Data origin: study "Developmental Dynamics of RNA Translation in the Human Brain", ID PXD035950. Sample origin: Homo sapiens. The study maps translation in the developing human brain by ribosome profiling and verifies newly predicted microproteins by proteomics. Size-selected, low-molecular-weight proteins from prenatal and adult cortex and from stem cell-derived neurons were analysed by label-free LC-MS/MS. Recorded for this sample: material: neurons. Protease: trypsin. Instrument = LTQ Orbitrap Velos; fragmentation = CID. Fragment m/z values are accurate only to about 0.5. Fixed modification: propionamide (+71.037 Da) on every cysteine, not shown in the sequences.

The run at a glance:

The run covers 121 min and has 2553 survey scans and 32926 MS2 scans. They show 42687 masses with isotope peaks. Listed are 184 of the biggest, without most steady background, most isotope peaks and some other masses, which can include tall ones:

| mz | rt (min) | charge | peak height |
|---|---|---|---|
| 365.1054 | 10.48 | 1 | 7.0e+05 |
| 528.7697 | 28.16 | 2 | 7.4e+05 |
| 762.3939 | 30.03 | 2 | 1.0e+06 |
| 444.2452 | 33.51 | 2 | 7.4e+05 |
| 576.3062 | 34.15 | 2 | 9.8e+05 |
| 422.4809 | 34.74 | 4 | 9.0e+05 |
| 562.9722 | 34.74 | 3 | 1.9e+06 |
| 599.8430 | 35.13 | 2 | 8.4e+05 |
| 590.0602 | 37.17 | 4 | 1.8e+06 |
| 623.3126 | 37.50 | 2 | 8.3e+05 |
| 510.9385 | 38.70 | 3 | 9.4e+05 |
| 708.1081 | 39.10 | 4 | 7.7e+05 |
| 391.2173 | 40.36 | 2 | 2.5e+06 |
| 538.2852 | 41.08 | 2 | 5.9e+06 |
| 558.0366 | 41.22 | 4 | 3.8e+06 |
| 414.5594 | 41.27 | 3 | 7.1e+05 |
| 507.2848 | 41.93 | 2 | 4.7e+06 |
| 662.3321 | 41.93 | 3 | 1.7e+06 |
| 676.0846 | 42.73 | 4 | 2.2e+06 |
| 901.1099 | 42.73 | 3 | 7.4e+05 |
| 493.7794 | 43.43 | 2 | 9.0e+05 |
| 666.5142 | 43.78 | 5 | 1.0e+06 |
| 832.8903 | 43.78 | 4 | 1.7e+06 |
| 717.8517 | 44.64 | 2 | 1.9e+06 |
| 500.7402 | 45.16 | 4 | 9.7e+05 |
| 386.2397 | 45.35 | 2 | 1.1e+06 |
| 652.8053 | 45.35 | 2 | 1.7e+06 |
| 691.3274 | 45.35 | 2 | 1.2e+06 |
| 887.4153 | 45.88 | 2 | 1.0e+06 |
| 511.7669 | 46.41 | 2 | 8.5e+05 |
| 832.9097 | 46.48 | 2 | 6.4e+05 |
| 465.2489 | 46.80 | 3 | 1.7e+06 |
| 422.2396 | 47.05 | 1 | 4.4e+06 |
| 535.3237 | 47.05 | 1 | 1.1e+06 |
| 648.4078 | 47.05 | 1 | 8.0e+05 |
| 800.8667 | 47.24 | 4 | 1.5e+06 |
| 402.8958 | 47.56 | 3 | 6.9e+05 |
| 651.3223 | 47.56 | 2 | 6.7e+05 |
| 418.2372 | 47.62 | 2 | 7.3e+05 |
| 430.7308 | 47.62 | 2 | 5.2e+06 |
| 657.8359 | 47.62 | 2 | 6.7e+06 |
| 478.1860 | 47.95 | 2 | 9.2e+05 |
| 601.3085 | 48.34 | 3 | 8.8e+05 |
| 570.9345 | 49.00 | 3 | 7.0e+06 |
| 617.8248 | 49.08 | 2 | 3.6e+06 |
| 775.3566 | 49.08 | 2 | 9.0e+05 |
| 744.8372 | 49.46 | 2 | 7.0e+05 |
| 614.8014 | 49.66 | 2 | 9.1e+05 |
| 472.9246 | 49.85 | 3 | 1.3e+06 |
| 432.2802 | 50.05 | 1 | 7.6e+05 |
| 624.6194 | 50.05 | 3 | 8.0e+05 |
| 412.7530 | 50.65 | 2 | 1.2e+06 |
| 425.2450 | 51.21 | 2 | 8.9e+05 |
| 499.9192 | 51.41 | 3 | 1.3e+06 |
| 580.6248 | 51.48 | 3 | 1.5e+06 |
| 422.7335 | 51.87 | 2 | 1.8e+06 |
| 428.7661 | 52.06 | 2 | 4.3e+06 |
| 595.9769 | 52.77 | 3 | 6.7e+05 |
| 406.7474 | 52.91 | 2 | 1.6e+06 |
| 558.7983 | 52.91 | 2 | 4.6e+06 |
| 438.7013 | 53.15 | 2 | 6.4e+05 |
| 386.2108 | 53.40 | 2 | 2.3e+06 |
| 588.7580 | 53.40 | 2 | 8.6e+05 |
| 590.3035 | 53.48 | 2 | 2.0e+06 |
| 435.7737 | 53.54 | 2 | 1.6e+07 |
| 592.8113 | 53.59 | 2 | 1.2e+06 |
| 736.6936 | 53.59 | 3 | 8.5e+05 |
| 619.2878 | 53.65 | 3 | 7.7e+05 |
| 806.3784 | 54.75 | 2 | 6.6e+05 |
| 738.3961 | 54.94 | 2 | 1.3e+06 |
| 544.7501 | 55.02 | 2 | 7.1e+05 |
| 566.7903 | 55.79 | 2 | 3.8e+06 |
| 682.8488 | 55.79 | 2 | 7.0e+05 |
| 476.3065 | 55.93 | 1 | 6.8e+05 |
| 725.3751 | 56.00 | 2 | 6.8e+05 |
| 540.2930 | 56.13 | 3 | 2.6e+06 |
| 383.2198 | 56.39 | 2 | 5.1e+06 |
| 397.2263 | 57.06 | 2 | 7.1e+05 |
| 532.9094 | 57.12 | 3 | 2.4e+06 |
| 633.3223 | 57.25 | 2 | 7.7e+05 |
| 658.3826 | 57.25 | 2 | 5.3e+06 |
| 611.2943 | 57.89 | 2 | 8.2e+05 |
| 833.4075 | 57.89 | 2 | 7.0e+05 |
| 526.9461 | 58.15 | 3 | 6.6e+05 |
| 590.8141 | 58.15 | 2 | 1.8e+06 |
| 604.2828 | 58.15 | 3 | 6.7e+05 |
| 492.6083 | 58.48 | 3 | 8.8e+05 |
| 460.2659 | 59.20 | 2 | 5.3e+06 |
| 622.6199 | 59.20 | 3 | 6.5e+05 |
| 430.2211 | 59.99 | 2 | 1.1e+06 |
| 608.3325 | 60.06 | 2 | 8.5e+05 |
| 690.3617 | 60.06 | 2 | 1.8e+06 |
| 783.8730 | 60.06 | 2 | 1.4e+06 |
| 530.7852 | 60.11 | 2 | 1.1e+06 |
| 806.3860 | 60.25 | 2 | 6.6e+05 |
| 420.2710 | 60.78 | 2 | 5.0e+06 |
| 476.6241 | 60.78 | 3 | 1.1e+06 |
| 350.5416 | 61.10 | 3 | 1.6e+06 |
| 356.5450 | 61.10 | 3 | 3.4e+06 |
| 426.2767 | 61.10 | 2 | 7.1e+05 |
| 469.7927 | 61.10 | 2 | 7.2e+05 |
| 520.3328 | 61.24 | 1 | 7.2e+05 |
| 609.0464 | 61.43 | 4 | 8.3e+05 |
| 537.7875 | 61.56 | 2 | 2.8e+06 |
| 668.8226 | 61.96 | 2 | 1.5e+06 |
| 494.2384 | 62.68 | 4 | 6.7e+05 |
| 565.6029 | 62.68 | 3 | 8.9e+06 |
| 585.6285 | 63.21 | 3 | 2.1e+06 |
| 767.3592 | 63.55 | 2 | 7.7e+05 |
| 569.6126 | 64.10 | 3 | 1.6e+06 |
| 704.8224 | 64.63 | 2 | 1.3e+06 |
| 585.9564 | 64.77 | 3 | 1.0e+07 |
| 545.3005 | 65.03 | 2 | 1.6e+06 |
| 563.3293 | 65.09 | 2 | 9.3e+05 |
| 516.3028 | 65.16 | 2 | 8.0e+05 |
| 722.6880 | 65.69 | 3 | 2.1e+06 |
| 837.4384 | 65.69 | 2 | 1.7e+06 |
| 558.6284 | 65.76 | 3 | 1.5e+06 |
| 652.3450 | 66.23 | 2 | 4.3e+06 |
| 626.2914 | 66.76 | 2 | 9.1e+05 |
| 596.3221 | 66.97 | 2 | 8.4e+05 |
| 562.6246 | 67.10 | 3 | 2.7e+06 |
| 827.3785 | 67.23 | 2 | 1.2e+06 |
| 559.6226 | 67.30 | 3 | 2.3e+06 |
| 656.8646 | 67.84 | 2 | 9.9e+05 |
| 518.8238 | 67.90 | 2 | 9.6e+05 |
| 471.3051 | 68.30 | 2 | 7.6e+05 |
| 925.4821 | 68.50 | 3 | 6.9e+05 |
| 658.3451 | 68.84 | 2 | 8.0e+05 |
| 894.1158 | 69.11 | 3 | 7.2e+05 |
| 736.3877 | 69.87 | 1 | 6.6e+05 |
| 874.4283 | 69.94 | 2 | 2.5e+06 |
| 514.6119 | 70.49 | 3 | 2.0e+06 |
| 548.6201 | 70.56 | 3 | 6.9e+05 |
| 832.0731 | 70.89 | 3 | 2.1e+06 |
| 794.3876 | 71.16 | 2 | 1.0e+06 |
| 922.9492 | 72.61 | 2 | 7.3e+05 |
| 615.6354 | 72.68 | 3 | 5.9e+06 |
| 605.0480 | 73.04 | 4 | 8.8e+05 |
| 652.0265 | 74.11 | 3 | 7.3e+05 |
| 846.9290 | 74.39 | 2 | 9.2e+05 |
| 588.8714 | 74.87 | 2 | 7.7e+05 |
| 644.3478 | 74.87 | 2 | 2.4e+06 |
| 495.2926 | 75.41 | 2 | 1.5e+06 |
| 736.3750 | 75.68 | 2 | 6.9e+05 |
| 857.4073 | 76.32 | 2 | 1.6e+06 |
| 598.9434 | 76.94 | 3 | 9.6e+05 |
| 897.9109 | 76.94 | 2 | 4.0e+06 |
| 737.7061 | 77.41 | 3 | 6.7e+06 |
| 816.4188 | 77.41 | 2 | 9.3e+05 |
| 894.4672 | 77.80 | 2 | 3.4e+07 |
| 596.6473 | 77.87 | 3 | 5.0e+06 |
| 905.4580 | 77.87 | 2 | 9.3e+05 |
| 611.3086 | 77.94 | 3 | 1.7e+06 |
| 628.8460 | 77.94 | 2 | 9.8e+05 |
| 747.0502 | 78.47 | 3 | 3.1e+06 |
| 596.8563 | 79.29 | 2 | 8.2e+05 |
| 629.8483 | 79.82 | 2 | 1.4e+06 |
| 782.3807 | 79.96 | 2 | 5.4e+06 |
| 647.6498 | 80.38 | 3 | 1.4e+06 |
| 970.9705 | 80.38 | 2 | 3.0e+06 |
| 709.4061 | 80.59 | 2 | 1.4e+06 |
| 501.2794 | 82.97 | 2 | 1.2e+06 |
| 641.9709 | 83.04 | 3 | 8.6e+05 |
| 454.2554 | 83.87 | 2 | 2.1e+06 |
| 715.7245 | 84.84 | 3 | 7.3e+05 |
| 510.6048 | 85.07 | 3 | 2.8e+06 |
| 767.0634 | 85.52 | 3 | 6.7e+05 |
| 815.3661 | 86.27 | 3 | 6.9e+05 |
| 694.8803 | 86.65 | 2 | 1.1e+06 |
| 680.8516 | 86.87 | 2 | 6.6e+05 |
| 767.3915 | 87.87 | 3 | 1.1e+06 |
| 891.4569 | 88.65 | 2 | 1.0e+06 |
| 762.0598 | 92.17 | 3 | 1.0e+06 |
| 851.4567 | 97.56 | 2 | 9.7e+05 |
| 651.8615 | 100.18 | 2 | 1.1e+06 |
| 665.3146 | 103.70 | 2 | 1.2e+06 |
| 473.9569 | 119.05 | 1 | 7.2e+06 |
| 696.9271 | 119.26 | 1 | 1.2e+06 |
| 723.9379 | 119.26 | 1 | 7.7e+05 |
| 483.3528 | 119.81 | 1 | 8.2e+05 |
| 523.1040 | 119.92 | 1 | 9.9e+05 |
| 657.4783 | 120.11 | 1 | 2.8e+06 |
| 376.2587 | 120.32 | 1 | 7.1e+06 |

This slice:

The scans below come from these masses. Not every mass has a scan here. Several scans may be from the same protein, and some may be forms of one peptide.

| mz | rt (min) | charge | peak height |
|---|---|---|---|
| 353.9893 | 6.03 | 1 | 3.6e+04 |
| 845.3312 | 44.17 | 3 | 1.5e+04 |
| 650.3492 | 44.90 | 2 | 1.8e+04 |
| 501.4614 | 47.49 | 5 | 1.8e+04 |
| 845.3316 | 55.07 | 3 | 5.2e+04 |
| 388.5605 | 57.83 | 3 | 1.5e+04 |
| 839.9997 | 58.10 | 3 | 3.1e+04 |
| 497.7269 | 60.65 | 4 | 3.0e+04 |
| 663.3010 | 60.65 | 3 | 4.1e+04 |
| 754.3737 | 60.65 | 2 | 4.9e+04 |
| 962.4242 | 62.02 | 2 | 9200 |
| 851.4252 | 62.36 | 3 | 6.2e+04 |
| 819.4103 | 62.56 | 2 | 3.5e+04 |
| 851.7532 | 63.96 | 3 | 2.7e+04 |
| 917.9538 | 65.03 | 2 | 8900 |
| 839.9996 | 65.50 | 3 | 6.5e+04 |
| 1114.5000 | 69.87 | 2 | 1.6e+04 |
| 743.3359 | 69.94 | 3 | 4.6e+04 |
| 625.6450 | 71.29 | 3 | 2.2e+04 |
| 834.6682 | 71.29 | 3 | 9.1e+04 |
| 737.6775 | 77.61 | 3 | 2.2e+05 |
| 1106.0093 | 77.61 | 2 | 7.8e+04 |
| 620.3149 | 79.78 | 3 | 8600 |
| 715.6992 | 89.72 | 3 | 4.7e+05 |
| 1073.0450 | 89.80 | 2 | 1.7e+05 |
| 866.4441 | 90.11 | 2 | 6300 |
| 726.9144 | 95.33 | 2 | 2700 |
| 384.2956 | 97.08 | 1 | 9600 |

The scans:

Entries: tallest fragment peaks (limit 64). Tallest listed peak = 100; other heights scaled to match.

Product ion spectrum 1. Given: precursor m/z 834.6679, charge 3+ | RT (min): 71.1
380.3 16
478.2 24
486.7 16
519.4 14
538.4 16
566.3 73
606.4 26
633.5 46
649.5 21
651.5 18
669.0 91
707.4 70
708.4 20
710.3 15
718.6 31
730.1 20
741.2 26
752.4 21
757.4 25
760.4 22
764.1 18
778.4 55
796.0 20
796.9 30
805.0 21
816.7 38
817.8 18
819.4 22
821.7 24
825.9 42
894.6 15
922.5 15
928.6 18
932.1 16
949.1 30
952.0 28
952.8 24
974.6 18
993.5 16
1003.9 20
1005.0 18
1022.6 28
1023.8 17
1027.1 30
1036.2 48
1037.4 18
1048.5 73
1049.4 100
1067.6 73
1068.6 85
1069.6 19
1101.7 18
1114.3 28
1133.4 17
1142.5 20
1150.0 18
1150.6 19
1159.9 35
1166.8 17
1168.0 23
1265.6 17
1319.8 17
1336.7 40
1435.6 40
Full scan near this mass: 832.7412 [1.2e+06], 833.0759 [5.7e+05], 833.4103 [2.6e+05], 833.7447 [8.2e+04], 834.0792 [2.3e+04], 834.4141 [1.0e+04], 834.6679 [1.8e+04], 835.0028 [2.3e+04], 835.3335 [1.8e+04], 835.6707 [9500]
Interpretation: NADMSEDMQQDAVDCATQAMEK
ID confidence: confident, 99%
Peak assignments: 669.0 = b12 2+, 1048.5 = b19 2+, 1067.6 = y9, 707.4 = y6, 778.4 = y7, 1036.2 = y18 2+, 633.5 = b11 2+, 1435.6 = b13, 718.6 = b13 2+, 949.1 = b17 2+, 1114.3 = b20 2+, 606.4 = y5, 741.2 = y13 2+, 478.2 = y4, 805.0 = y14 2+, 708.4 = y6 isotope, 796.0 = y14-H2O 2+, 1101.7 = y19 2+, 1133.4 = b10-NH3, 1265.6 = b11, 519.4 = b5

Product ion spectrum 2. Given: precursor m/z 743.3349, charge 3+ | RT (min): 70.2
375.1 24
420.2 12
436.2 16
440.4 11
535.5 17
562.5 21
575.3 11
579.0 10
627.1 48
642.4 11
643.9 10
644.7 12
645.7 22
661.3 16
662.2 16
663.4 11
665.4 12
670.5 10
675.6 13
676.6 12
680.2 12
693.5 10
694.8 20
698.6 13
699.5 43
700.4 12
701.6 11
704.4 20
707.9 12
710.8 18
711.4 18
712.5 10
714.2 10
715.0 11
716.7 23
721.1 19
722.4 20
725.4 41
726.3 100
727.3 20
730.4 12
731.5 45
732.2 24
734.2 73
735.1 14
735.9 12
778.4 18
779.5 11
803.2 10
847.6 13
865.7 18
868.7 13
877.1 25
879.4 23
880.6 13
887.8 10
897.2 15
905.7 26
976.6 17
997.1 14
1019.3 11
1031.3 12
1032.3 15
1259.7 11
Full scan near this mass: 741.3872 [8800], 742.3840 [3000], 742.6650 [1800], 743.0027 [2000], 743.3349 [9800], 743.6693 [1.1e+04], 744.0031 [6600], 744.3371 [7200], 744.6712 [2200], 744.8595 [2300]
Interpretation: AM(ox)LSGPGQFAEN(deam)ETNEVNFR
ID confidence: likely, 70%
Next best: AM(ox)LSGPGQFAENETN(deam)EVNFR [unlikely, 10%]
Same sequence; the site is what is uncertain.
Peak assignments, assuming the first: 726.3 = b14 2+, 627.1 = y10 2+, 905.7 = y16 2+ or b9, 877.1 = y15 2+, 879.4 = y7, 562.5 = y9 2+, 778.4 = y6, 535.5 = y4, 976.6 = b10, 436.2 = y3, 847.6 = b16 2+, 675.6 = b13 2+, 880.6 = y7 isotope, 779.5 = y6 isotope

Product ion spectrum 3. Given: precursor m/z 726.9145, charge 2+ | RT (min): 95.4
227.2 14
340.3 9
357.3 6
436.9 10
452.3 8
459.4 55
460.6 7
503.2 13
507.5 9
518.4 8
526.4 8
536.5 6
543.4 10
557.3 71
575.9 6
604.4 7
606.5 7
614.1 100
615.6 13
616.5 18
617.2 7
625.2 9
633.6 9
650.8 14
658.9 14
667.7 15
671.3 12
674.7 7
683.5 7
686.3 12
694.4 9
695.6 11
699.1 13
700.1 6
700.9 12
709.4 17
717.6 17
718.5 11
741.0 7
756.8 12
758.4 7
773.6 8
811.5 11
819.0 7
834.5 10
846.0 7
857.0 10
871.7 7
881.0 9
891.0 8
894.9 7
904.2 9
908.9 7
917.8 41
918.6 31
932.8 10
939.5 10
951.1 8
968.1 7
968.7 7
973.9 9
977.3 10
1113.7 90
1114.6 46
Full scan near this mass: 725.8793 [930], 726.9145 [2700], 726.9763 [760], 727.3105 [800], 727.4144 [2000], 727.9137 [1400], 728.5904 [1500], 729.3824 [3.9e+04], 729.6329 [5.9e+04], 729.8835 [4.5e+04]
Interpretation: LIIPVPASENPFR
ID confidence: possible, 55%
Peak assignments: 614.1 = y11 2+, 1113.7 = y10, 557.3 = y10 2+, 459.4 = y8 2+, 1114.6 = y10 isotope, 917.8 = y8, 227.2 = b2, 615.6 = b6-H2O, 340.3 = b3, 633.6 = b6, 518.4 = b5-H2O, 773.6 = b8-H2O, 536.5 = b5

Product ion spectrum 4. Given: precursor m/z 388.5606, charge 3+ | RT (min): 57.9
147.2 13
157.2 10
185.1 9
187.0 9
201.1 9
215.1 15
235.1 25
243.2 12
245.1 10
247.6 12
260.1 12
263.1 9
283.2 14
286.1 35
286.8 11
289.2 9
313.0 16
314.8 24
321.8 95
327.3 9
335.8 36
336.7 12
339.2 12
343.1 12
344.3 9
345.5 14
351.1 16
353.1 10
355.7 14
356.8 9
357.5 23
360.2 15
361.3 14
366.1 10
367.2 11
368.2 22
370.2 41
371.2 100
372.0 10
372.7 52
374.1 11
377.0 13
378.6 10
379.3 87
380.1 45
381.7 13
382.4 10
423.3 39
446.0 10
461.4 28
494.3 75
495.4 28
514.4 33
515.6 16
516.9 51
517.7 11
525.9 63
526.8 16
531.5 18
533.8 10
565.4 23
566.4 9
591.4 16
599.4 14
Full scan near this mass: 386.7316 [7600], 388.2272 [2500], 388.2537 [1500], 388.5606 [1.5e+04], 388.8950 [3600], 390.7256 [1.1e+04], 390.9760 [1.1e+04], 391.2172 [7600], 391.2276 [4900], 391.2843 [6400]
Interpretation: IEKDIAAYIK
ID confidence: confident, 99%
Peak assignments: 371.2 = b3 or b7 2+, 494.3 = y4, 525.9 = y9 2+, 423.3 = y3, 335.8 = b6 2+, 461.4 = y8 2+, 495.4 = y4 isotope, 565.4 = y5, 599.4 = b5, 283.2 = y5 2+, 147.2 = y1, 243.2 = b2, 260.1 = y2, 566.4 = y5 isotope

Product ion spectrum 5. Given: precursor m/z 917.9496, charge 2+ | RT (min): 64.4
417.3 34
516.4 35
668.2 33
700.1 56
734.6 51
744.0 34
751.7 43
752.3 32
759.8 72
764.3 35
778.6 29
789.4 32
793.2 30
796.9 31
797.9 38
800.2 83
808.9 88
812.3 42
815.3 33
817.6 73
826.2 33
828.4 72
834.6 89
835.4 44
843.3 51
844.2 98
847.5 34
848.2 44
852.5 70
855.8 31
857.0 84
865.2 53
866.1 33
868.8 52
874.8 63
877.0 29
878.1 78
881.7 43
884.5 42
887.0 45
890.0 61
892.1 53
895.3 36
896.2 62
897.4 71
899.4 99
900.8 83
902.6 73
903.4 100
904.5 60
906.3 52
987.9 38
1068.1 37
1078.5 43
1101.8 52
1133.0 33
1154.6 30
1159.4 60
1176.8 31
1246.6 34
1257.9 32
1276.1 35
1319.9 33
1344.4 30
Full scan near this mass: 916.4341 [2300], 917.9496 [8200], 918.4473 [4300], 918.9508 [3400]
Interpretation: VLFRPSDTANSSNQDAL
ID confidence: confident, 99%
Peak assignments: 848.2 = y8, 516.4 = b4, 815.3 = b7

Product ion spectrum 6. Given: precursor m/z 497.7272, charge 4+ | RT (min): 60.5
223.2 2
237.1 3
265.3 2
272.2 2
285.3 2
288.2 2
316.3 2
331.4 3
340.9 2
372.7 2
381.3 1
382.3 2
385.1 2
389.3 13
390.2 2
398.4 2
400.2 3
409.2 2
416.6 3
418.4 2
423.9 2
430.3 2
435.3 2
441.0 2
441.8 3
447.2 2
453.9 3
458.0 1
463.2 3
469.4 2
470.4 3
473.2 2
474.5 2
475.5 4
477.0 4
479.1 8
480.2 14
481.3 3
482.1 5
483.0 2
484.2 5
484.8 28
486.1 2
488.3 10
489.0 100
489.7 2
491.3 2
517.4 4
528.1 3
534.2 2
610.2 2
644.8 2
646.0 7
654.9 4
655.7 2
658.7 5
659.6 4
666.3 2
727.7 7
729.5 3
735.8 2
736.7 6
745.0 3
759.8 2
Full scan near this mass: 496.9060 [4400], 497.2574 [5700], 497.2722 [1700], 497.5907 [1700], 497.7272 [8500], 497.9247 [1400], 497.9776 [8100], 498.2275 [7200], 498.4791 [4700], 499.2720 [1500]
Interpretation: EKEM(ox)DPFHYDYQTLR
ID confidence: confident, 98%
Peak assignments: 480.2 = y7 2+, 389.3 = y3, 517.4 = y4, 534.2 = b4, 390.2 = y3 isotope

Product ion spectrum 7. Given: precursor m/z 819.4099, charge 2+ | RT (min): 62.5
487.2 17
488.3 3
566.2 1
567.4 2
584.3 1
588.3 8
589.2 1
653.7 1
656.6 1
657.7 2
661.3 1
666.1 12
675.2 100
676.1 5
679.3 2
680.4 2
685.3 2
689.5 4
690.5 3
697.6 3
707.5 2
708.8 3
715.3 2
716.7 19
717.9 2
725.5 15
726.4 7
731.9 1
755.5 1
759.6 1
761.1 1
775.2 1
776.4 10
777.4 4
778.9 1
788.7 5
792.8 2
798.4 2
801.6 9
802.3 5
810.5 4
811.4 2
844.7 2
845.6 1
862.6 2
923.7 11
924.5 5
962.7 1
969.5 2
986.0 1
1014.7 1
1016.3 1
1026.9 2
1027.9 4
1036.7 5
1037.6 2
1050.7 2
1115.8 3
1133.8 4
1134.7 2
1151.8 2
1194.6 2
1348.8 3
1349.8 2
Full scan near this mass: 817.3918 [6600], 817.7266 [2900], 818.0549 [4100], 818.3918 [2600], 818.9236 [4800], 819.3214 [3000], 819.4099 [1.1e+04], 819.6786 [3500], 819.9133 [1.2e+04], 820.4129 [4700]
Interpretation: STTPGGTLFSTTPGGTR
ID confidence: confident, 99%
Peak assignments: 675.2 = y14 2+, 716.7 = y15-H2O 2+, 487.2 = y5, 725.5 = y15 2+, 666.1 = y14-H2O 2+, 923.7 = y9, 776.4 = y8, 588.3 = y6, 924.5 = y9 isotope, 1036.7 = y10, 689.5 = y7, 810.5 = p-H2O 2+, 777.4 = y8 isotope, 1133.8 = b12-H2O, 1348.8 = y14, 488.3 = y5 isotope, 697.6 = b8-H2O, 690.5 = y7 isotope, 1151.8 = b12, 715.3 = b8, 1037.6 = y10 isotope, 1134.7 = b12-H2O isotope, 1349.8 = y14 isotope, 589.2 = y6 isotope

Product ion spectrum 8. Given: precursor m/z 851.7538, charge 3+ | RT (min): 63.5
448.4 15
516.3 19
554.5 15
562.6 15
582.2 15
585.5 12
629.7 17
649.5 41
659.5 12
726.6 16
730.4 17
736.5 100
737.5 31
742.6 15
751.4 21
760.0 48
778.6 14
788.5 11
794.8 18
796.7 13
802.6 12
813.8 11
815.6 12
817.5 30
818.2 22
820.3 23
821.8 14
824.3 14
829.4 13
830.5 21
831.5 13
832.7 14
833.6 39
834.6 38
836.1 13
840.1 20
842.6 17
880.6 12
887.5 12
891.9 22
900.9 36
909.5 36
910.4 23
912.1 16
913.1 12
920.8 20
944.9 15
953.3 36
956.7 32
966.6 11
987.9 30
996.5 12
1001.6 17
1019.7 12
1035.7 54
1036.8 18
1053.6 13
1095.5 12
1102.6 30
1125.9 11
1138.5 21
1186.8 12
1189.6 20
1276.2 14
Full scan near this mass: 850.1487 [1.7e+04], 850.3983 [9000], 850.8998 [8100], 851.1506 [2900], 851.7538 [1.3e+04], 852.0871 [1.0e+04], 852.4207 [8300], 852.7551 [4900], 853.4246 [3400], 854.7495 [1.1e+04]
Interpretation: VLFRPSDTAN(deam)SSNQDALSSNTSLK
ID confidence: probable, 85%
Next best: VLFRPSDTANSSN(deam)QDALSSNTSLK [unlikely, 5%]
Same sequence; the site is what is uncertain.
Peak assignments, assuming the first: 736.5 = y7, 1035.7 = y10, 760.0 = b14 2+, 649.5 = y6, 953.3 = b18 2+, 909.5 = b17 2+, 737.5 = y7 isotope, 817.5 = b15 2+, 1102.6 = b10, 920.8 = y9, 1189.6 = b11, 516.3 = b4, 1036.8 = y10 isotope, 726.6 = y14 2+, 448.4 = y4, 562.6 = y5, 1053.6 = b20 2+, 1019.7 = y20 2+, 815.6 = b7, 996.5 = b19 2+

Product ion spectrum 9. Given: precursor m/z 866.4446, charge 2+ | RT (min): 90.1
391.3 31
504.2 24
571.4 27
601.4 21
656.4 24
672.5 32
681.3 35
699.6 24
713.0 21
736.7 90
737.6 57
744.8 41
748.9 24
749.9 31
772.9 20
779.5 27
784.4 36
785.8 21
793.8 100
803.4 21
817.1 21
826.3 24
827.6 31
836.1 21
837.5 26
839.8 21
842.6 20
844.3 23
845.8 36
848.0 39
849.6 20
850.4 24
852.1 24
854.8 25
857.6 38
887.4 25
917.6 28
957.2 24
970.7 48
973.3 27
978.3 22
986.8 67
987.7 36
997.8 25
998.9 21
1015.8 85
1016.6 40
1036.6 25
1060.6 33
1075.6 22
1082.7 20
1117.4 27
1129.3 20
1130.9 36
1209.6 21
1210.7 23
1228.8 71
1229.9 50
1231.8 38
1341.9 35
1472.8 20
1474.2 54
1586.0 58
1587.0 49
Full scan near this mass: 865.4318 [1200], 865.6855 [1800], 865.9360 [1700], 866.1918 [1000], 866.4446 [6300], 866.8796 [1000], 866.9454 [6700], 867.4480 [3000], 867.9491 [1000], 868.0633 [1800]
Interpretation: YVQLPADEVDTQLLQ
ID confidence: confident, 99%
Peak assignments: 1015.8 = b9, 1228.8 = y11, 1586.0 = b14, 1229.9 = y11 isotope, 1587.0 = b14 isotope, 1016.6 = b9 isotope, 857.6 = p-H2O 2+, 1231.8 = b11, 1341.9 = y12, 1060.6 = y9, 672.5 = b6, 391.3 = b3, 699.6 = y6-H2O, 1210.7 = y11-H2O, 601.4 = b5, 1472.8 = b13

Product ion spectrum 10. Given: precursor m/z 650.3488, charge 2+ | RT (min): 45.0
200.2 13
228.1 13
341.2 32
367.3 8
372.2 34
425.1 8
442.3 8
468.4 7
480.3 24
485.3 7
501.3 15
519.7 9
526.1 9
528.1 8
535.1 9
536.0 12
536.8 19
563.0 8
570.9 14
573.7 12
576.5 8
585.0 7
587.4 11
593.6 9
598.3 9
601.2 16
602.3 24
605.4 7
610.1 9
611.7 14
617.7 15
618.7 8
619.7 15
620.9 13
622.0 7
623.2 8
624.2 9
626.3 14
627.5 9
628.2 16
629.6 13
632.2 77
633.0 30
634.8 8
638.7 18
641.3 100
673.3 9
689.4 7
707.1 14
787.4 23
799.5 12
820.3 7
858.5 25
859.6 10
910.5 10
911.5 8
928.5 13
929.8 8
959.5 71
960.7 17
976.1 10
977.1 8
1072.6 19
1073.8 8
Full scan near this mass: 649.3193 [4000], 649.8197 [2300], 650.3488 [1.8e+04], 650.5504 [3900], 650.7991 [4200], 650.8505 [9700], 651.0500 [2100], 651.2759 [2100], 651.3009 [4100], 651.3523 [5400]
Interpretation: NLITANATEPQK
ID confidence: confident, 99%
Peak assignments: 641.3 = p-H2O 2+, 959.5 = y9, 372.2 = y3, 341.2 = b3, 858.5 = y8, 480.3 = y9 2+, 602.3 = y5, 787.4 = y7, 536.8 = y10 2+, 1072.6 = y10, 960.7 = y9 isotope, 501.3 = y4, 228.1 = b2, 928.5 = b9, 200.2 = a2, 799.5 = b8, 859.6 = y8 isotope, 910.5 = b9-H2O, 673.3 = y6, 593.6 = y11 2+, 1073.8 = y10 isotope, 442.3 = b4, 485.3 = a5

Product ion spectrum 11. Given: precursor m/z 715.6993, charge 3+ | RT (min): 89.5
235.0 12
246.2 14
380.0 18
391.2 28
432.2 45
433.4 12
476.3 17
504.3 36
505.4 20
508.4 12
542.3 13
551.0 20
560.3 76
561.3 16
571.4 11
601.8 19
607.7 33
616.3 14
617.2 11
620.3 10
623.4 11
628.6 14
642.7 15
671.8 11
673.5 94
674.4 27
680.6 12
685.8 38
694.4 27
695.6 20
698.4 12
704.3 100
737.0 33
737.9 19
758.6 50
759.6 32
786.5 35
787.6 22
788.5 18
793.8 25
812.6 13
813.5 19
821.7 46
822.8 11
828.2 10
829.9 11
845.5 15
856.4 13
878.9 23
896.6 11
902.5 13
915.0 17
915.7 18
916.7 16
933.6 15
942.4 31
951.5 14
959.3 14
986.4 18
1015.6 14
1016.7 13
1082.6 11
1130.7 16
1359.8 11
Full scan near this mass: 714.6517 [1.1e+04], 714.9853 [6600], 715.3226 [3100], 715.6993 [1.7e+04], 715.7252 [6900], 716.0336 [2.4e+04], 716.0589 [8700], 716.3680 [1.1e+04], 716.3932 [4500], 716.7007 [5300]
Interpretation: YVQLPADEVDTQLLQDAAR
ID confidence: confident, 99%
Peak assignments: 673.5 = y6, 560.3 = y5, 821.7 = y15 2+, 432.2 = y4, 504.3 = b4, 786.5 = y7, 607.7 = b11-H2O 2+, 737.0 = b13 2+, 942.4 = y17 2+, 391.2 = b3, 674.4 = y6 isotope, 793.8 = b14 2+, 787.6 = y7 isotope, 915.0 = b16 2+, 561.3 = y5 isotope, 1130.7 = y10 or b10, 616.3 = b11 2+, 246.2 = y2, 1015.6 = y9 or b9, 542.3 = y5-H2O, 812.6 = y15-H2O 2+, 508.4 = y9 2+ or b9 2+, 680.6 = b12 2+, 433.4 = y4 isotope, 1359.8 = b12

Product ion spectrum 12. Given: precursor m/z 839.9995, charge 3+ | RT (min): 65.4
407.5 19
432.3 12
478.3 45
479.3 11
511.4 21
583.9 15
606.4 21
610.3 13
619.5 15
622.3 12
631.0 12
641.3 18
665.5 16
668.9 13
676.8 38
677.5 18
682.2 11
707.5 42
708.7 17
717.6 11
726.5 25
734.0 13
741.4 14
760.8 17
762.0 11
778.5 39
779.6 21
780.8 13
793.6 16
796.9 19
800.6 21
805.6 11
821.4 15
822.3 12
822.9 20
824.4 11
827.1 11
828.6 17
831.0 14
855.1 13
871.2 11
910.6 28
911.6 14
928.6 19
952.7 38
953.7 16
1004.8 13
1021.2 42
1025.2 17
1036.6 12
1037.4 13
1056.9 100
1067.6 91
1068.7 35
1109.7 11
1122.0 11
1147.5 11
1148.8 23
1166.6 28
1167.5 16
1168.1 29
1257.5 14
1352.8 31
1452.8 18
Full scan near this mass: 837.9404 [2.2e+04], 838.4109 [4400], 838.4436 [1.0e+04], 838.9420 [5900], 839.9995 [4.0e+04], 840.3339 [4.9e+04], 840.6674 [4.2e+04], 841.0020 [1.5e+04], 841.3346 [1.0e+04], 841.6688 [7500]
Against scan 1, the neutral mass is about 15.99 Da heavier. The peaks in common include scan 1's y4, y5, y6, y7 and y9. Shifted by that mass, divided by the ion's charge: scan 1's b11 2+ to 641.3, b13 2+ to 726.5, b19 2+ to 1056.9, b20 2+ to 1122.0, y19 2+ to 1109.7.
Interpretation: NADMSEDM(ox)QQDAVDCATQAMEK
ID confidence: possible, 60%
Next best: NADM(ox)SEDMQQDAVDCATQAMEK [possible, 40%]
Same sequence; the site is what is uncertain.
Peak assignments, assuming the first: 1056.9 = b19 2+, 1067.6 = y9, 478.3 = y4, 1021.2 = b18 2+, 707.5 = y6, 778.5 = y7, 952.7 = y8, 676.8 = b12 2+ or y12 2+, 1068.7 = y9 isotope, 1352.8 = y12, 1166.6 = y10 or b10, 910.6 = b8, 726.5 = b13 2+, 779.6 = y7 isotope, 606.4 = y5, 407.5 = y3, 641.3 = b11 2+, 708.7 = y6 isotope, 953.7 = y8 isotope, 583.9 = y10 2+ or b10 2+, 619.5 = y11 2+, 911.6 = b8 isotope, 432.3 = b4, 479.3 = y4 isotope, 717.6 = b13-H2O 2+, 1109.7 = y19 2+, 1122.0 = b20 2+, 871.2 = b15 2+

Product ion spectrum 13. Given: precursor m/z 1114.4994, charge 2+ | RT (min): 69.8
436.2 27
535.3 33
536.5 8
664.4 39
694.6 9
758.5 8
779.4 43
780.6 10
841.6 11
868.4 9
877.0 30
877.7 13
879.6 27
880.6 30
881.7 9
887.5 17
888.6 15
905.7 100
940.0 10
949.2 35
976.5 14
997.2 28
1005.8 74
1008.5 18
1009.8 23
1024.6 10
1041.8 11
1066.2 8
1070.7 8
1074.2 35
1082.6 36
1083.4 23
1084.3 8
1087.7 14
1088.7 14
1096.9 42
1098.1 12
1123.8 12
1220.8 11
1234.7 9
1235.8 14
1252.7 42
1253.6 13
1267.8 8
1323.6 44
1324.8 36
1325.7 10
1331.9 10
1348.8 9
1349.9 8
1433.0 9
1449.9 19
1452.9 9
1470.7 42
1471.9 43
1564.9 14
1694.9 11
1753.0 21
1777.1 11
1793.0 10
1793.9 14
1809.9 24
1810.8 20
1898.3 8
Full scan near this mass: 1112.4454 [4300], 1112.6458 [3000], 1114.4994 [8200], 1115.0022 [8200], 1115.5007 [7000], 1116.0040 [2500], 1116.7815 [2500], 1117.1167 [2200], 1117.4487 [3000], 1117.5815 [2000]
Interpretation: AM(ox)LSGPGQFAENETN(deam)EVNFR
ID confidence: probable, 90%
Next best: AM(ox)LSGPGQFAEN(deam)ETNEVNFR [unlikely, 5%]
Same sequence; the site is what is uncertain.
Peak assignments, assuming the first: 905.7 = y16 2+ or b9, 1005.8 = y18 2+, 1323.6 = y11, 779.4 = y6, 1471.9 = y12 isotope, 1470.7 = y12, 1252.7 = y10, 664.4 = y5, 949.2 = y17 2+, 535.3 = y4, 880.6 = y7, 877.0 = y15 2+, 436.2 = y3, 1809.9 = y16, 1009.8 = y8, 1753.0 = y15, 1810.8 = y16 isotope, 1449.9 = b14, 887.5 = b9-H2O, 1088.7 = b11-NH3, 1087.7 = b11-H2O, 1564.9 = b15, 976.5 = b10, 1253.6 = y10 isotope, 1123.8 = y9, 780.6 = y6 isotope, 1793.0 = b17 or y16-NH3, 881.7 = y7 isotope, 1348.8 = b13, 1234.7 = y10-H2O, 758.5 = b8, 536.5 = y4 isotope, 1349.9 = b13 isotope

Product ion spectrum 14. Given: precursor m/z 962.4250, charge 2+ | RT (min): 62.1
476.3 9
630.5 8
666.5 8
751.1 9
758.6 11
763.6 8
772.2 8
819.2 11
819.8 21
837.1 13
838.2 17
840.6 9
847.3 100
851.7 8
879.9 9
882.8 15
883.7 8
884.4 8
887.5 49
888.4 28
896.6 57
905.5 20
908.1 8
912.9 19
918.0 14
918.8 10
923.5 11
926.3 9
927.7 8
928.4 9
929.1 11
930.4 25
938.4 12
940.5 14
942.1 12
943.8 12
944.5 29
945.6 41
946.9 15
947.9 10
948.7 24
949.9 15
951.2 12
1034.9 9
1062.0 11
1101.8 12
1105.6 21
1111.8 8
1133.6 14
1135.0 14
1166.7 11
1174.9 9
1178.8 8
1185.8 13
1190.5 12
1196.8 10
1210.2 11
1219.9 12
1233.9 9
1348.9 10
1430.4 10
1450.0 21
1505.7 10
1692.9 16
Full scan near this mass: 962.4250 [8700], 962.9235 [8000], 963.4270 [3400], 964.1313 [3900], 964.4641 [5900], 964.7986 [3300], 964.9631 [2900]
Compared with scan 13, this peptide measures about 304.15 Da lighter. Shared peaks include that scan's b8, b13 and b14. Shifted by that mass: scan 13's y10 to 948.7 (y8 here), y12 to 1166.7 (y10 here), y16 to 1505.7 (y14 here).
Interpretation: AM(ox)LSGPGQFAENETNEVN
ID confidence: confident, 98%
Peak assignments: 887.5 = b9-H2O, 888.4 = b9-H2O isotope, 948.7 = y8, 1450.0 = b14, 1105.6 = b11, 905.5 = b9, 1692.9 = b16, 949.9 = y8 isotope, 1219.9 = b12, 758.6 = b8, 1166.7 = y10, 1505.7 = y14, 1348.9 = b13, 476.3 = b5, 630.5 = b7

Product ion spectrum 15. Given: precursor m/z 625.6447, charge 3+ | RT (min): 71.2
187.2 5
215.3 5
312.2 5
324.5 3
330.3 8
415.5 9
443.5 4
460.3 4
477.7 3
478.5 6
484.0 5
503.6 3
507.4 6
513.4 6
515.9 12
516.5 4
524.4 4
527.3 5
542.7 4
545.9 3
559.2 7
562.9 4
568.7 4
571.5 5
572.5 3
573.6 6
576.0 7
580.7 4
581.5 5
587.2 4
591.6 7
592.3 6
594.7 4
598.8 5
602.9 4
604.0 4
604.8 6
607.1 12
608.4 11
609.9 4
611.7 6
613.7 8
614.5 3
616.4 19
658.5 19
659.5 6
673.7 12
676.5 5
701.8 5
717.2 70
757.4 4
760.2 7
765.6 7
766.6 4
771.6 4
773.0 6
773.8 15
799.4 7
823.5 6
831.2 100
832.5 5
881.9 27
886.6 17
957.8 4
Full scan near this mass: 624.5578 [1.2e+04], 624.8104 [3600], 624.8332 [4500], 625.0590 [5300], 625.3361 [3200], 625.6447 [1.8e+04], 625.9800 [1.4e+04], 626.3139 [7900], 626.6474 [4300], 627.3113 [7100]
Interpretation: LTDISVTDPEKYPHM(ox)L
ID confidence: confident, 98%
Peak assignments: 831.2 = y14 2+, 717.2 = y12 2+, 881.9 = y15 2+, 773.8 = y13 2+, 673.7 = y11 2+, 515.9 = y8 2+, 330.3 = b3, 513.4 = y4, 187.2 = a2

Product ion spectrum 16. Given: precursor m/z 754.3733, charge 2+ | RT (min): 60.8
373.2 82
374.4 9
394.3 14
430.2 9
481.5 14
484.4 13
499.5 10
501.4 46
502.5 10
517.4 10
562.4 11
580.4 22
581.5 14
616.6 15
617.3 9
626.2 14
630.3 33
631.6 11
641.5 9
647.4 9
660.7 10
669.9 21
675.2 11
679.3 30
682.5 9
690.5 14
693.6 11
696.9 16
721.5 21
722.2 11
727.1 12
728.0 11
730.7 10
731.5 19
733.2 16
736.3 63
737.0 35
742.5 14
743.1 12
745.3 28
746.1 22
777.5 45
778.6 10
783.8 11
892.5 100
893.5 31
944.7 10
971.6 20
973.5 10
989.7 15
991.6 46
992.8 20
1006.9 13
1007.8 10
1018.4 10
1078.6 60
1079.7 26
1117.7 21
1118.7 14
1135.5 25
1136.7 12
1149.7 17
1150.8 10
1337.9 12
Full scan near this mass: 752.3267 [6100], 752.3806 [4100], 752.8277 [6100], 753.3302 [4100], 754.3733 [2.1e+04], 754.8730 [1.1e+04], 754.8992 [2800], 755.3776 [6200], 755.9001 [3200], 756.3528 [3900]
Interpretation: GISTASVDFEQPTR
ID confidence: confident, 99%
Peak assignments: 892.5 = y7, 373.2 = y3, 1078.6 = y9, 991.6 = y8, 501.4 = y4, 777.5 = y6, 630.3 = y5, 893.5 = y7 isotope, 745.3 = p-H2O 2+, 1079.7 = y9 isotope, 1135.5 = b11, 1117.7 = b11-H2O, 731.5 = b8, 1149.7 = y10, 616.6 = b7, 1118.7 = b11-H2O isotope, 484.4 = y4-NH3, 1337.9 = y12, 1136.7 = b11 isotope, 1150.8 = y10 isotope, 502.5 = y4 isotope, 517.4 = b6, 778.6 = y6 isotope, 973.5 = y8-H2O, 430.2 = b5

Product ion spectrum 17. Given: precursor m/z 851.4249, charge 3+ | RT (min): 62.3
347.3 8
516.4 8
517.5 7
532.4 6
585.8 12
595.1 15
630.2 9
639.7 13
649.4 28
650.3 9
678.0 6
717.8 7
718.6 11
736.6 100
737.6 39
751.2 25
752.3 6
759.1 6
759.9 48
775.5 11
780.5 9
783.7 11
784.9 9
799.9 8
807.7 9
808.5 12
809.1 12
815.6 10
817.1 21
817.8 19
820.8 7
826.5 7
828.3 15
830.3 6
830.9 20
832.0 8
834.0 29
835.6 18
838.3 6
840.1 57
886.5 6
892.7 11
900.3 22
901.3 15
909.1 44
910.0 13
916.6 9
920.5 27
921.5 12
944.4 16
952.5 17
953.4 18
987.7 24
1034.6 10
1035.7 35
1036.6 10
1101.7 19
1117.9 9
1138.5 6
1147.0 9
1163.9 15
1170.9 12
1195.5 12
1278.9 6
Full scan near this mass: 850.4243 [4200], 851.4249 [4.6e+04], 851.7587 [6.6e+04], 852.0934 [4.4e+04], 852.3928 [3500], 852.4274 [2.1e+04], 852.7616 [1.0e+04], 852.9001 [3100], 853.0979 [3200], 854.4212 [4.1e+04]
Against scan 8, the neutral mass is about 0.99 Da lighter. Recurring here: scan 8's b4, b7, b15 2+, b17 2+, y6, y7, y9 and y10.
Interpretation: VLFRPSDTANSSNQDALSSNTSLK
ID confidence: confident, 99%
Peak assignments: 736.6 = y7, 909.1 = b17 2+, 737.6 = y7 isotope, 1035.7 = y10, 649.4 = y6, 920.5 = y9, 987.7 = b9, 900.3 = b17-H2O 2+, 817.1 = b15 2+, 1101.7 = b10, 952.5 = b18 2+, 595.1 = b11 2+, 1163.9 = y11, 639.7 = y12 2+, 921.5 = y9 isotope, 1170.9 = y22 2+, 718.6 = y7-H2O, 783.7 = y15 2+, 815.6 = b7, 1036.6 = y10 isotope, 650.3 = y6 isotope, 916.6 = b8, 516.4 = b4, 347.3 = y3

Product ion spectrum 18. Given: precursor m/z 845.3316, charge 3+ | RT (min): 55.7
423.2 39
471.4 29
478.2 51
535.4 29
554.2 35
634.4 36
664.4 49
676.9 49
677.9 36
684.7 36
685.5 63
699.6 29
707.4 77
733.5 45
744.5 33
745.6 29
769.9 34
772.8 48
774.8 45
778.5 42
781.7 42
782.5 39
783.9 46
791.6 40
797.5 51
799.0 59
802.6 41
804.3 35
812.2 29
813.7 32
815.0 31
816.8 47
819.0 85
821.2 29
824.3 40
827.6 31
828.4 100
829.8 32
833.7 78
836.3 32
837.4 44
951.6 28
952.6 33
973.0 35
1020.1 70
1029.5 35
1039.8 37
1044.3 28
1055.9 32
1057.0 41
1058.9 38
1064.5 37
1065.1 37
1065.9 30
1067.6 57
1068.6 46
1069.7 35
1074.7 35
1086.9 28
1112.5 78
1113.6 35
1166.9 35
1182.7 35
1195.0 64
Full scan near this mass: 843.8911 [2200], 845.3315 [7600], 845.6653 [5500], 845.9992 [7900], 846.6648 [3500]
Against scan 1, this peptide measures about 31.99 Da heavier. The peaks in common include that scan's y4, y6, y7 and y9. Shifted by that mass, divided by the ion's charge: scan 1's b19 2+ to 1064.5.
Interpretation: NADM(ox)SEDM(ox)QQDAVDCATQAMEK
ID confidence: probable, 90%
Peak assignments: 707.4 = y6, 1067.6 = y9, 478.2 = y4, 664.4 = b6, 676.9 = y12 2+, 1068.6 = y9 isotope, 778.5 = y7, 1064.5 = b19 2+, 952.6 = y8, 535.4 = b5, 1044.3 = y18 2+

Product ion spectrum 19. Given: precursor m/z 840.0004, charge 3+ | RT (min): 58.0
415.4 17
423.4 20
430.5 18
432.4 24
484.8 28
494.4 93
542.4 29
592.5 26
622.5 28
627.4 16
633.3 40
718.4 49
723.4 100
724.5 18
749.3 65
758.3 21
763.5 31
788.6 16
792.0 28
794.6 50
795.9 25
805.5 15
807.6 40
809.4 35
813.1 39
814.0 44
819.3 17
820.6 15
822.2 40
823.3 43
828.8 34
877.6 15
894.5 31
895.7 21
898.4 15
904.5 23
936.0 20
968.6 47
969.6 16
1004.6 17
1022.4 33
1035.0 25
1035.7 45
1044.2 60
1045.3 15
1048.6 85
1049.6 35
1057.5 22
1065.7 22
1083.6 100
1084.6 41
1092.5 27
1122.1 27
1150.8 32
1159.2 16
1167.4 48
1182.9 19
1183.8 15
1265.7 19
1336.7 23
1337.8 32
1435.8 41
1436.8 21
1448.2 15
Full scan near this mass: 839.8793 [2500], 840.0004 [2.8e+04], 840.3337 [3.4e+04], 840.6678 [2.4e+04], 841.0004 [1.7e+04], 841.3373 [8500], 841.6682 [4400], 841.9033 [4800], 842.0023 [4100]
Against scan 1, the neutral mass is about 16.00 Da heavier. Recurring here: scan 1's b11, b11 2+, b13, b13 2+ and b19 2+. Moved by the same mass, divided by the ion's charge: scan 1's b20 2+ to 1122.1, y4 to 494.4, y5 to 622.5, y6 to 723.4, y7 to 794.6.
Interpretation: NADMSEDMQQDAVDCATQAM(ox)EK
ID confidence: confident, 99%
Peak assignments: 1083.6 = y9, 723.4 = y6, 494.4 = y4, 1048.6 = b19 2+, 1044.2 = y18 2+, 794.6 = y7, 718.4 = b13 2+, 1167.4 = y20 2+, 968.6 = y8, 1435.8 = b13, 1084.6 = y9 isotope, 633.3 = b11 2+, 813.1 = y14 2+, 1022.4 = b9, 1150.8 = b10, 763.5 = b7, 894.5 = b8, 542.4 = y9 2+, 622.5 = y5, 1122.1 = b20 2+, 432.4 = b4, 1336.7 = b12, 1436.8 = b13 isotope, 895.7 = b8 isotope, 423.4 = y3, 936.0 = y16 2+, 1265.7 = b11, 1182.9 = y10, 724.5 = y6 isotope, 969.6 = y8 isotope, 627.4 = y11 2+, 898.4 = b16 2+, 1183.8 = y10 isotope

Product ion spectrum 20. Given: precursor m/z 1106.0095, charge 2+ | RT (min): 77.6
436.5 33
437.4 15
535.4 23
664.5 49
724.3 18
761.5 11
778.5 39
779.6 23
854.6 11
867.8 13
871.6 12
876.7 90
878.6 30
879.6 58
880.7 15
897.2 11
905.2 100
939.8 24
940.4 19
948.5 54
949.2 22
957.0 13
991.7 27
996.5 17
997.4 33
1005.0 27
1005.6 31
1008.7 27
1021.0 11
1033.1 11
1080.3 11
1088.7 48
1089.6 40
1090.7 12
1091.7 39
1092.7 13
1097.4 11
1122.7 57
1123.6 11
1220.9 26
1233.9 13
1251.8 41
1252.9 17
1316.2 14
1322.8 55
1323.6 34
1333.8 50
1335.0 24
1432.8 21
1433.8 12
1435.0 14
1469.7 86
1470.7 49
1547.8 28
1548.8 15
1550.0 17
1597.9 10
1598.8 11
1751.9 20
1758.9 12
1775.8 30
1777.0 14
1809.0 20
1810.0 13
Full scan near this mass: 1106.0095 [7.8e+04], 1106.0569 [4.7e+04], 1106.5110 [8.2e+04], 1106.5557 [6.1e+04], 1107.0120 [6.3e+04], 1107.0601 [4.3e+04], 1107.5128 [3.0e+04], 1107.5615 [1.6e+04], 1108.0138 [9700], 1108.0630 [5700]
Compared with scan 13, the neutral mass is about 16.98 Da lighter. Recurring here: that scan's y3, y4, y5 and y15 2+. Moved by the same mass: scan 13's b15 to 1547.8.
Interpretation: AMLSGPGQFAENETNEVNFR
ID confidence: confident, 99%
Peak assignments: 905.2 = y16 2+, 876.7 = y15 2+, 1469.7 = y12, 879.6 = y7, 1122.7 = y9, 1322.8 = y11, 948.5 = y17 2+, 1470.7 = y12 isotope, 664.5 = y5, 1251.8 = y10, 778.5 = y6, 1323.6 = y11 isotope, 436.5 = y3, 1547.8 = b15, 1005.0 = y18 2+, 1008.7 = y8, 779.6 = y6 isotope, 535.4 = y4, 1751.9 = y15, 1809.0 = y16, 1252.9 = y10 isotope, 1548.8 = b15 isotope, 880.7 = y7 isotope, 1810.0 = y16 isotope, 1758.9 = b17-NH3, 871.6 = b9-H2O, 761.5 = y6-NH3, 1097.4 = p-H2O 2+, 1123.6 = y9 isotope, 1598.8 = y13 isotope, 1597.9 = y13

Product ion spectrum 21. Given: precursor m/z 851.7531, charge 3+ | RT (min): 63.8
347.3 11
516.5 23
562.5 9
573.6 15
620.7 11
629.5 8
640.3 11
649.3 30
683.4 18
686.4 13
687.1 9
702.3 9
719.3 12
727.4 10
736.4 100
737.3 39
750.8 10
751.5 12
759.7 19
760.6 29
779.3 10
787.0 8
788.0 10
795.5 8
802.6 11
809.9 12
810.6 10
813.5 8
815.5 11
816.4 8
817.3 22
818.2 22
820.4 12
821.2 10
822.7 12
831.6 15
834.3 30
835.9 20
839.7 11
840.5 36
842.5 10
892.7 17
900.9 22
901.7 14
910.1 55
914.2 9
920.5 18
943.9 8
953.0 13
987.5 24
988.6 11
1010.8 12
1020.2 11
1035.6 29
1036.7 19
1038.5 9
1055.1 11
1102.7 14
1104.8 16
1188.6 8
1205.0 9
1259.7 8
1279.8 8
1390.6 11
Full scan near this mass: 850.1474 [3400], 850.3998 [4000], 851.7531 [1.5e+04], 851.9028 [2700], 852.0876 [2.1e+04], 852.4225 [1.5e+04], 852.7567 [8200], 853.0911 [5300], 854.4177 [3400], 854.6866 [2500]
Interpretation: VLFRPSDTANSSN(deam)QDALSSNTSLK
ID confidence: possible, 50%
Next best: VLFRPSDTAN(deam)SSNQDALSSNTSLK [unlikely, 30%]; VLFRPSDTANSSNQ(deam)DALSSNTSLK [unlikely, 10%]
Same sequence; the site is what is uncertain.
Peak assignments, assuming the first: 736.4 = y7, 737.3 = y7 isotope, 649.3 = y6, 1035.6 = y10, 987.5 = b9, 817.3 = b15 2+, 1036.7 = y10 isotope, 920.5 = y9, 683.4 = y13 2+ or b6-NH3, 953.0 = b18 2+, 1390.6 = b13, 988.6 = b9 isotope, 347.3 = y3, 815.5 = b7, 750.8 = b14-H2O 2+, 1188.6 = b11, 629.5 = b12-H2O 2+, 943.9 = b18-H2O 2+

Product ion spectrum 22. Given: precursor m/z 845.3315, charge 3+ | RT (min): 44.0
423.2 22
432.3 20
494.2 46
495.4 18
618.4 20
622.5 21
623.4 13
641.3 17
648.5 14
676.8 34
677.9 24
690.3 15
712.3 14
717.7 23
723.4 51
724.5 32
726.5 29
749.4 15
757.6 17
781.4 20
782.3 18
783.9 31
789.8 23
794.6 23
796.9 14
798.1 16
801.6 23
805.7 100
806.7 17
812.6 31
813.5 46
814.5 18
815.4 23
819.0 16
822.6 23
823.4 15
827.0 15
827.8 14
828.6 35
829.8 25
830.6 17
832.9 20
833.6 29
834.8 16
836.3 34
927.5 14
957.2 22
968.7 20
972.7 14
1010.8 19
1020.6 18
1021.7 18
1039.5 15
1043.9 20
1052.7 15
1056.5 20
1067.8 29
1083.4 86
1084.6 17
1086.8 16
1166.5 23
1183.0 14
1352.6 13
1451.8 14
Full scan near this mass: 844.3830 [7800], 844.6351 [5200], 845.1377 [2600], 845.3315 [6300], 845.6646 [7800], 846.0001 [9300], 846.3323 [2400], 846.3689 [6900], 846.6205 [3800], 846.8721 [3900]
Against scan 19, this peptide measures about 15.99 Da heavier. Recurring here: scan 19's y3, y4, y6, y9, y14 2+ and y18 2+. Moved by the same mass, divided by the ion's charge: that scan's b11 2+ to 641.3, b12 to 1352.6, b13 2+ to 726.5, b19 2+ to 1056.5.
Interpretation: NADM(ox)SEDMQQDAVDCATQAM(ox)EK
ID confidence: possible, 60%
Next best: NADMSEDM(ox)QQDAVDCATQAM(ox)EK [unlikely, 35%]
Same sequence; the site is what is uncertain.
Peak assignments, assuming the first: 1083.4 = y9, 723.4 = y6, 494.2 = y4, 676.8 = b12 2+, 724.5 = y6 isotope, 812.6 = y14 2+, 783.9 = b14 2+, 726.5 = b13 2+, 957.2 = b17 2+, 423.2 = y3, 1056.5 = b19 2+, 1043.9 = y18 2+, 495.4 = y4 isotope, 1084.6 = y9 isotope, 641.3 = b11 2+, 1352.6 = b12

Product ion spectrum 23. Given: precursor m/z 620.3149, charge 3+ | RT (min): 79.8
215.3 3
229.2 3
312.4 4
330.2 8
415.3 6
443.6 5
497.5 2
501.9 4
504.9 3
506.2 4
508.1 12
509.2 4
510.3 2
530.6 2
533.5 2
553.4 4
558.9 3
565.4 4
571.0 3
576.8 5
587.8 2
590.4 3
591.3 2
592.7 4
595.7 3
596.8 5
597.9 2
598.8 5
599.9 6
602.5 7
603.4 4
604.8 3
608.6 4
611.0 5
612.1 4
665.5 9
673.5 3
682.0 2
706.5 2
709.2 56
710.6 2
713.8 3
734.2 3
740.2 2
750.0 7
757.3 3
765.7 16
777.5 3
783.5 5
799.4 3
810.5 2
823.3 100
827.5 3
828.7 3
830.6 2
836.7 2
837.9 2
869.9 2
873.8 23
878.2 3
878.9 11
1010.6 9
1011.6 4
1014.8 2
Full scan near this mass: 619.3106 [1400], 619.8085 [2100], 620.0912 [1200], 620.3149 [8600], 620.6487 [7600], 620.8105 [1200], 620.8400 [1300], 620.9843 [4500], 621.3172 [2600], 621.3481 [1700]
Against scan 15, the neutral mass is about 15.99 Da lighter. The peaks in common include scan 15's b3. Shifted by that mass, divided by the ion's charge: scan 15's y8 2+ to 508.1, y11 2+ to 665.5, y12 2+ to 709.2, y13 2+ to 765.7, y14 2+ to 823.3.
Interpretation: LTDISVTDPEKYPHML
ID confidence: confident, 99%
Peak assignments: 823.3 = y14 2+, 709.2 = y12 2+, 873.8 = y15 2+, 765.7 = y13 2+, 508.1 = y8 2+, 665.5 = y11 2+, 330.2 = b3, 565.4 = y9 2+

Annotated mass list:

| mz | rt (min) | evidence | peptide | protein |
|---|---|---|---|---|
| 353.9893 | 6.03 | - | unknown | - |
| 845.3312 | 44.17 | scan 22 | NADM(ox)SEDMQQDAVDCATQAM(ox)EK (site uncertain) | DYNLL2 |
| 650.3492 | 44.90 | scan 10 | NLITANATEPQK | FXYD6 |
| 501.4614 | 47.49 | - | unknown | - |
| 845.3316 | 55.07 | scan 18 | NADM(ox)SEDM(ox)QQDAVDCATQAMEK | DYNLL2 |
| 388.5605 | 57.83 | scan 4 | IEKDIAAYIK | DYNLL2 |
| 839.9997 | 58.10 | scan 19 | NADMSEDMQQDAVDCATQAM(ox)EK | DYNLL2 |
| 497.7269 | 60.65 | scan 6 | EKEM(ox)DPFHYDYQTLR | FXYD6 |
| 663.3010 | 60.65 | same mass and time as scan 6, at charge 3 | EKEM(ox)DPFHYDYQTLR | FXYD6 |
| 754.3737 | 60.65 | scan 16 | GISTASVDFEQPTR | RBM10 |
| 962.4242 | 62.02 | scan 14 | AM(ox)LSGPGQFAENETNEVN | ELOC |
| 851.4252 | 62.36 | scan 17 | VLFRPSDTANSSNQDALSSNTSLK | MMGT1 |
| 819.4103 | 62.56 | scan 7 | STTPGGTLFSTTPGGTR | EIF4EBP1 |
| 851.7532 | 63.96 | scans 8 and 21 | VLFRPSDTAN(deam)SSNQDALSSNTSLK (site uncertain) | MMGT1 |
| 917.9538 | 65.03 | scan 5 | VLFRPSDTANSSNQDAL | MMGT1 |
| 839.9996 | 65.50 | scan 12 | NADMSEDM(ox)QQDAVDCATQAMEK (site uncertain) | DYNLL2 |
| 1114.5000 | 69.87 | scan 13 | AM(ox)LSGPGQFAENETN(deam)EVNFR (site uncertain) | ELOC |
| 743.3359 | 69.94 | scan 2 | AM(ox)LSGPGQFAEN(deam)ETNEVNFR (uncertain) | ELOC, if the peptide is right |
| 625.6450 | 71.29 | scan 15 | LTDISVTDPEKYPHM(ox)L | LSM2 |
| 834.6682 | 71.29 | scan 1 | NADMSEDMQQDAVDCATQAMEK | DYNLL2 |
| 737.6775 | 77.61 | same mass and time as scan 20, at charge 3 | AMLSGPGQFAENETNEVNFR | ELOC |
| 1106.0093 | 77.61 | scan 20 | AMLSGPGQFAENETNEVNFR | ELOC |
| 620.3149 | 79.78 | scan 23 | LTDISVTDPEKYPHML | LSM2 |
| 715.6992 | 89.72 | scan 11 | YVQLPADEVDTQLLQDAAR | LSM2 |
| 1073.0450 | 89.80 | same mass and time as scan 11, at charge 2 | YVQLPADEVDTQLLQDAAR | LSM2 |
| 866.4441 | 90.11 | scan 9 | YVQLPADEVDTQLLQ | LSM2 |
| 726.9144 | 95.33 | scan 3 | LIIPVPASENPFR (uncertain) | GNG4, if the peptide is right |
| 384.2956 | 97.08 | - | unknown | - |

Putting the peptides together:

- Scans 1, 4, 12, 18, 19 and 22: 2 peptides of Dynein light chain 2, cytoplasmic (DYNLL2, Q96FJ2). These scans cover residues 10-31 and 34-43 of its 89 residues.
- Scans 5, 8, 17 and 21: 2 peptides of ER membrane protein complex subunit 5 (MMGT1, Q8N4V1). These scans cover residues 99-122 of its 131 residues.
- Scans 6 and 10: 2 peptides of FXYD domain-containing ion transport regulator 6 (FXYD6, Q9H0Q3). These scans cover residues 24-38 and 81-92 of its 95 residues.
- Scans 9, 11, 15 and 23: 3 peptides of U6 snRNA-associated Sm-like protein LSm2 (LSM2, Q9Y333). These scans cover residues 40-55 and 69-87 of its 95 residues.
- Scans 13, 14 and 20: 2 peptides of Elongin-C (ELOC, Q15369). These scans cover residues 44-63 of its 112 residues. Scan 2 may belong here too.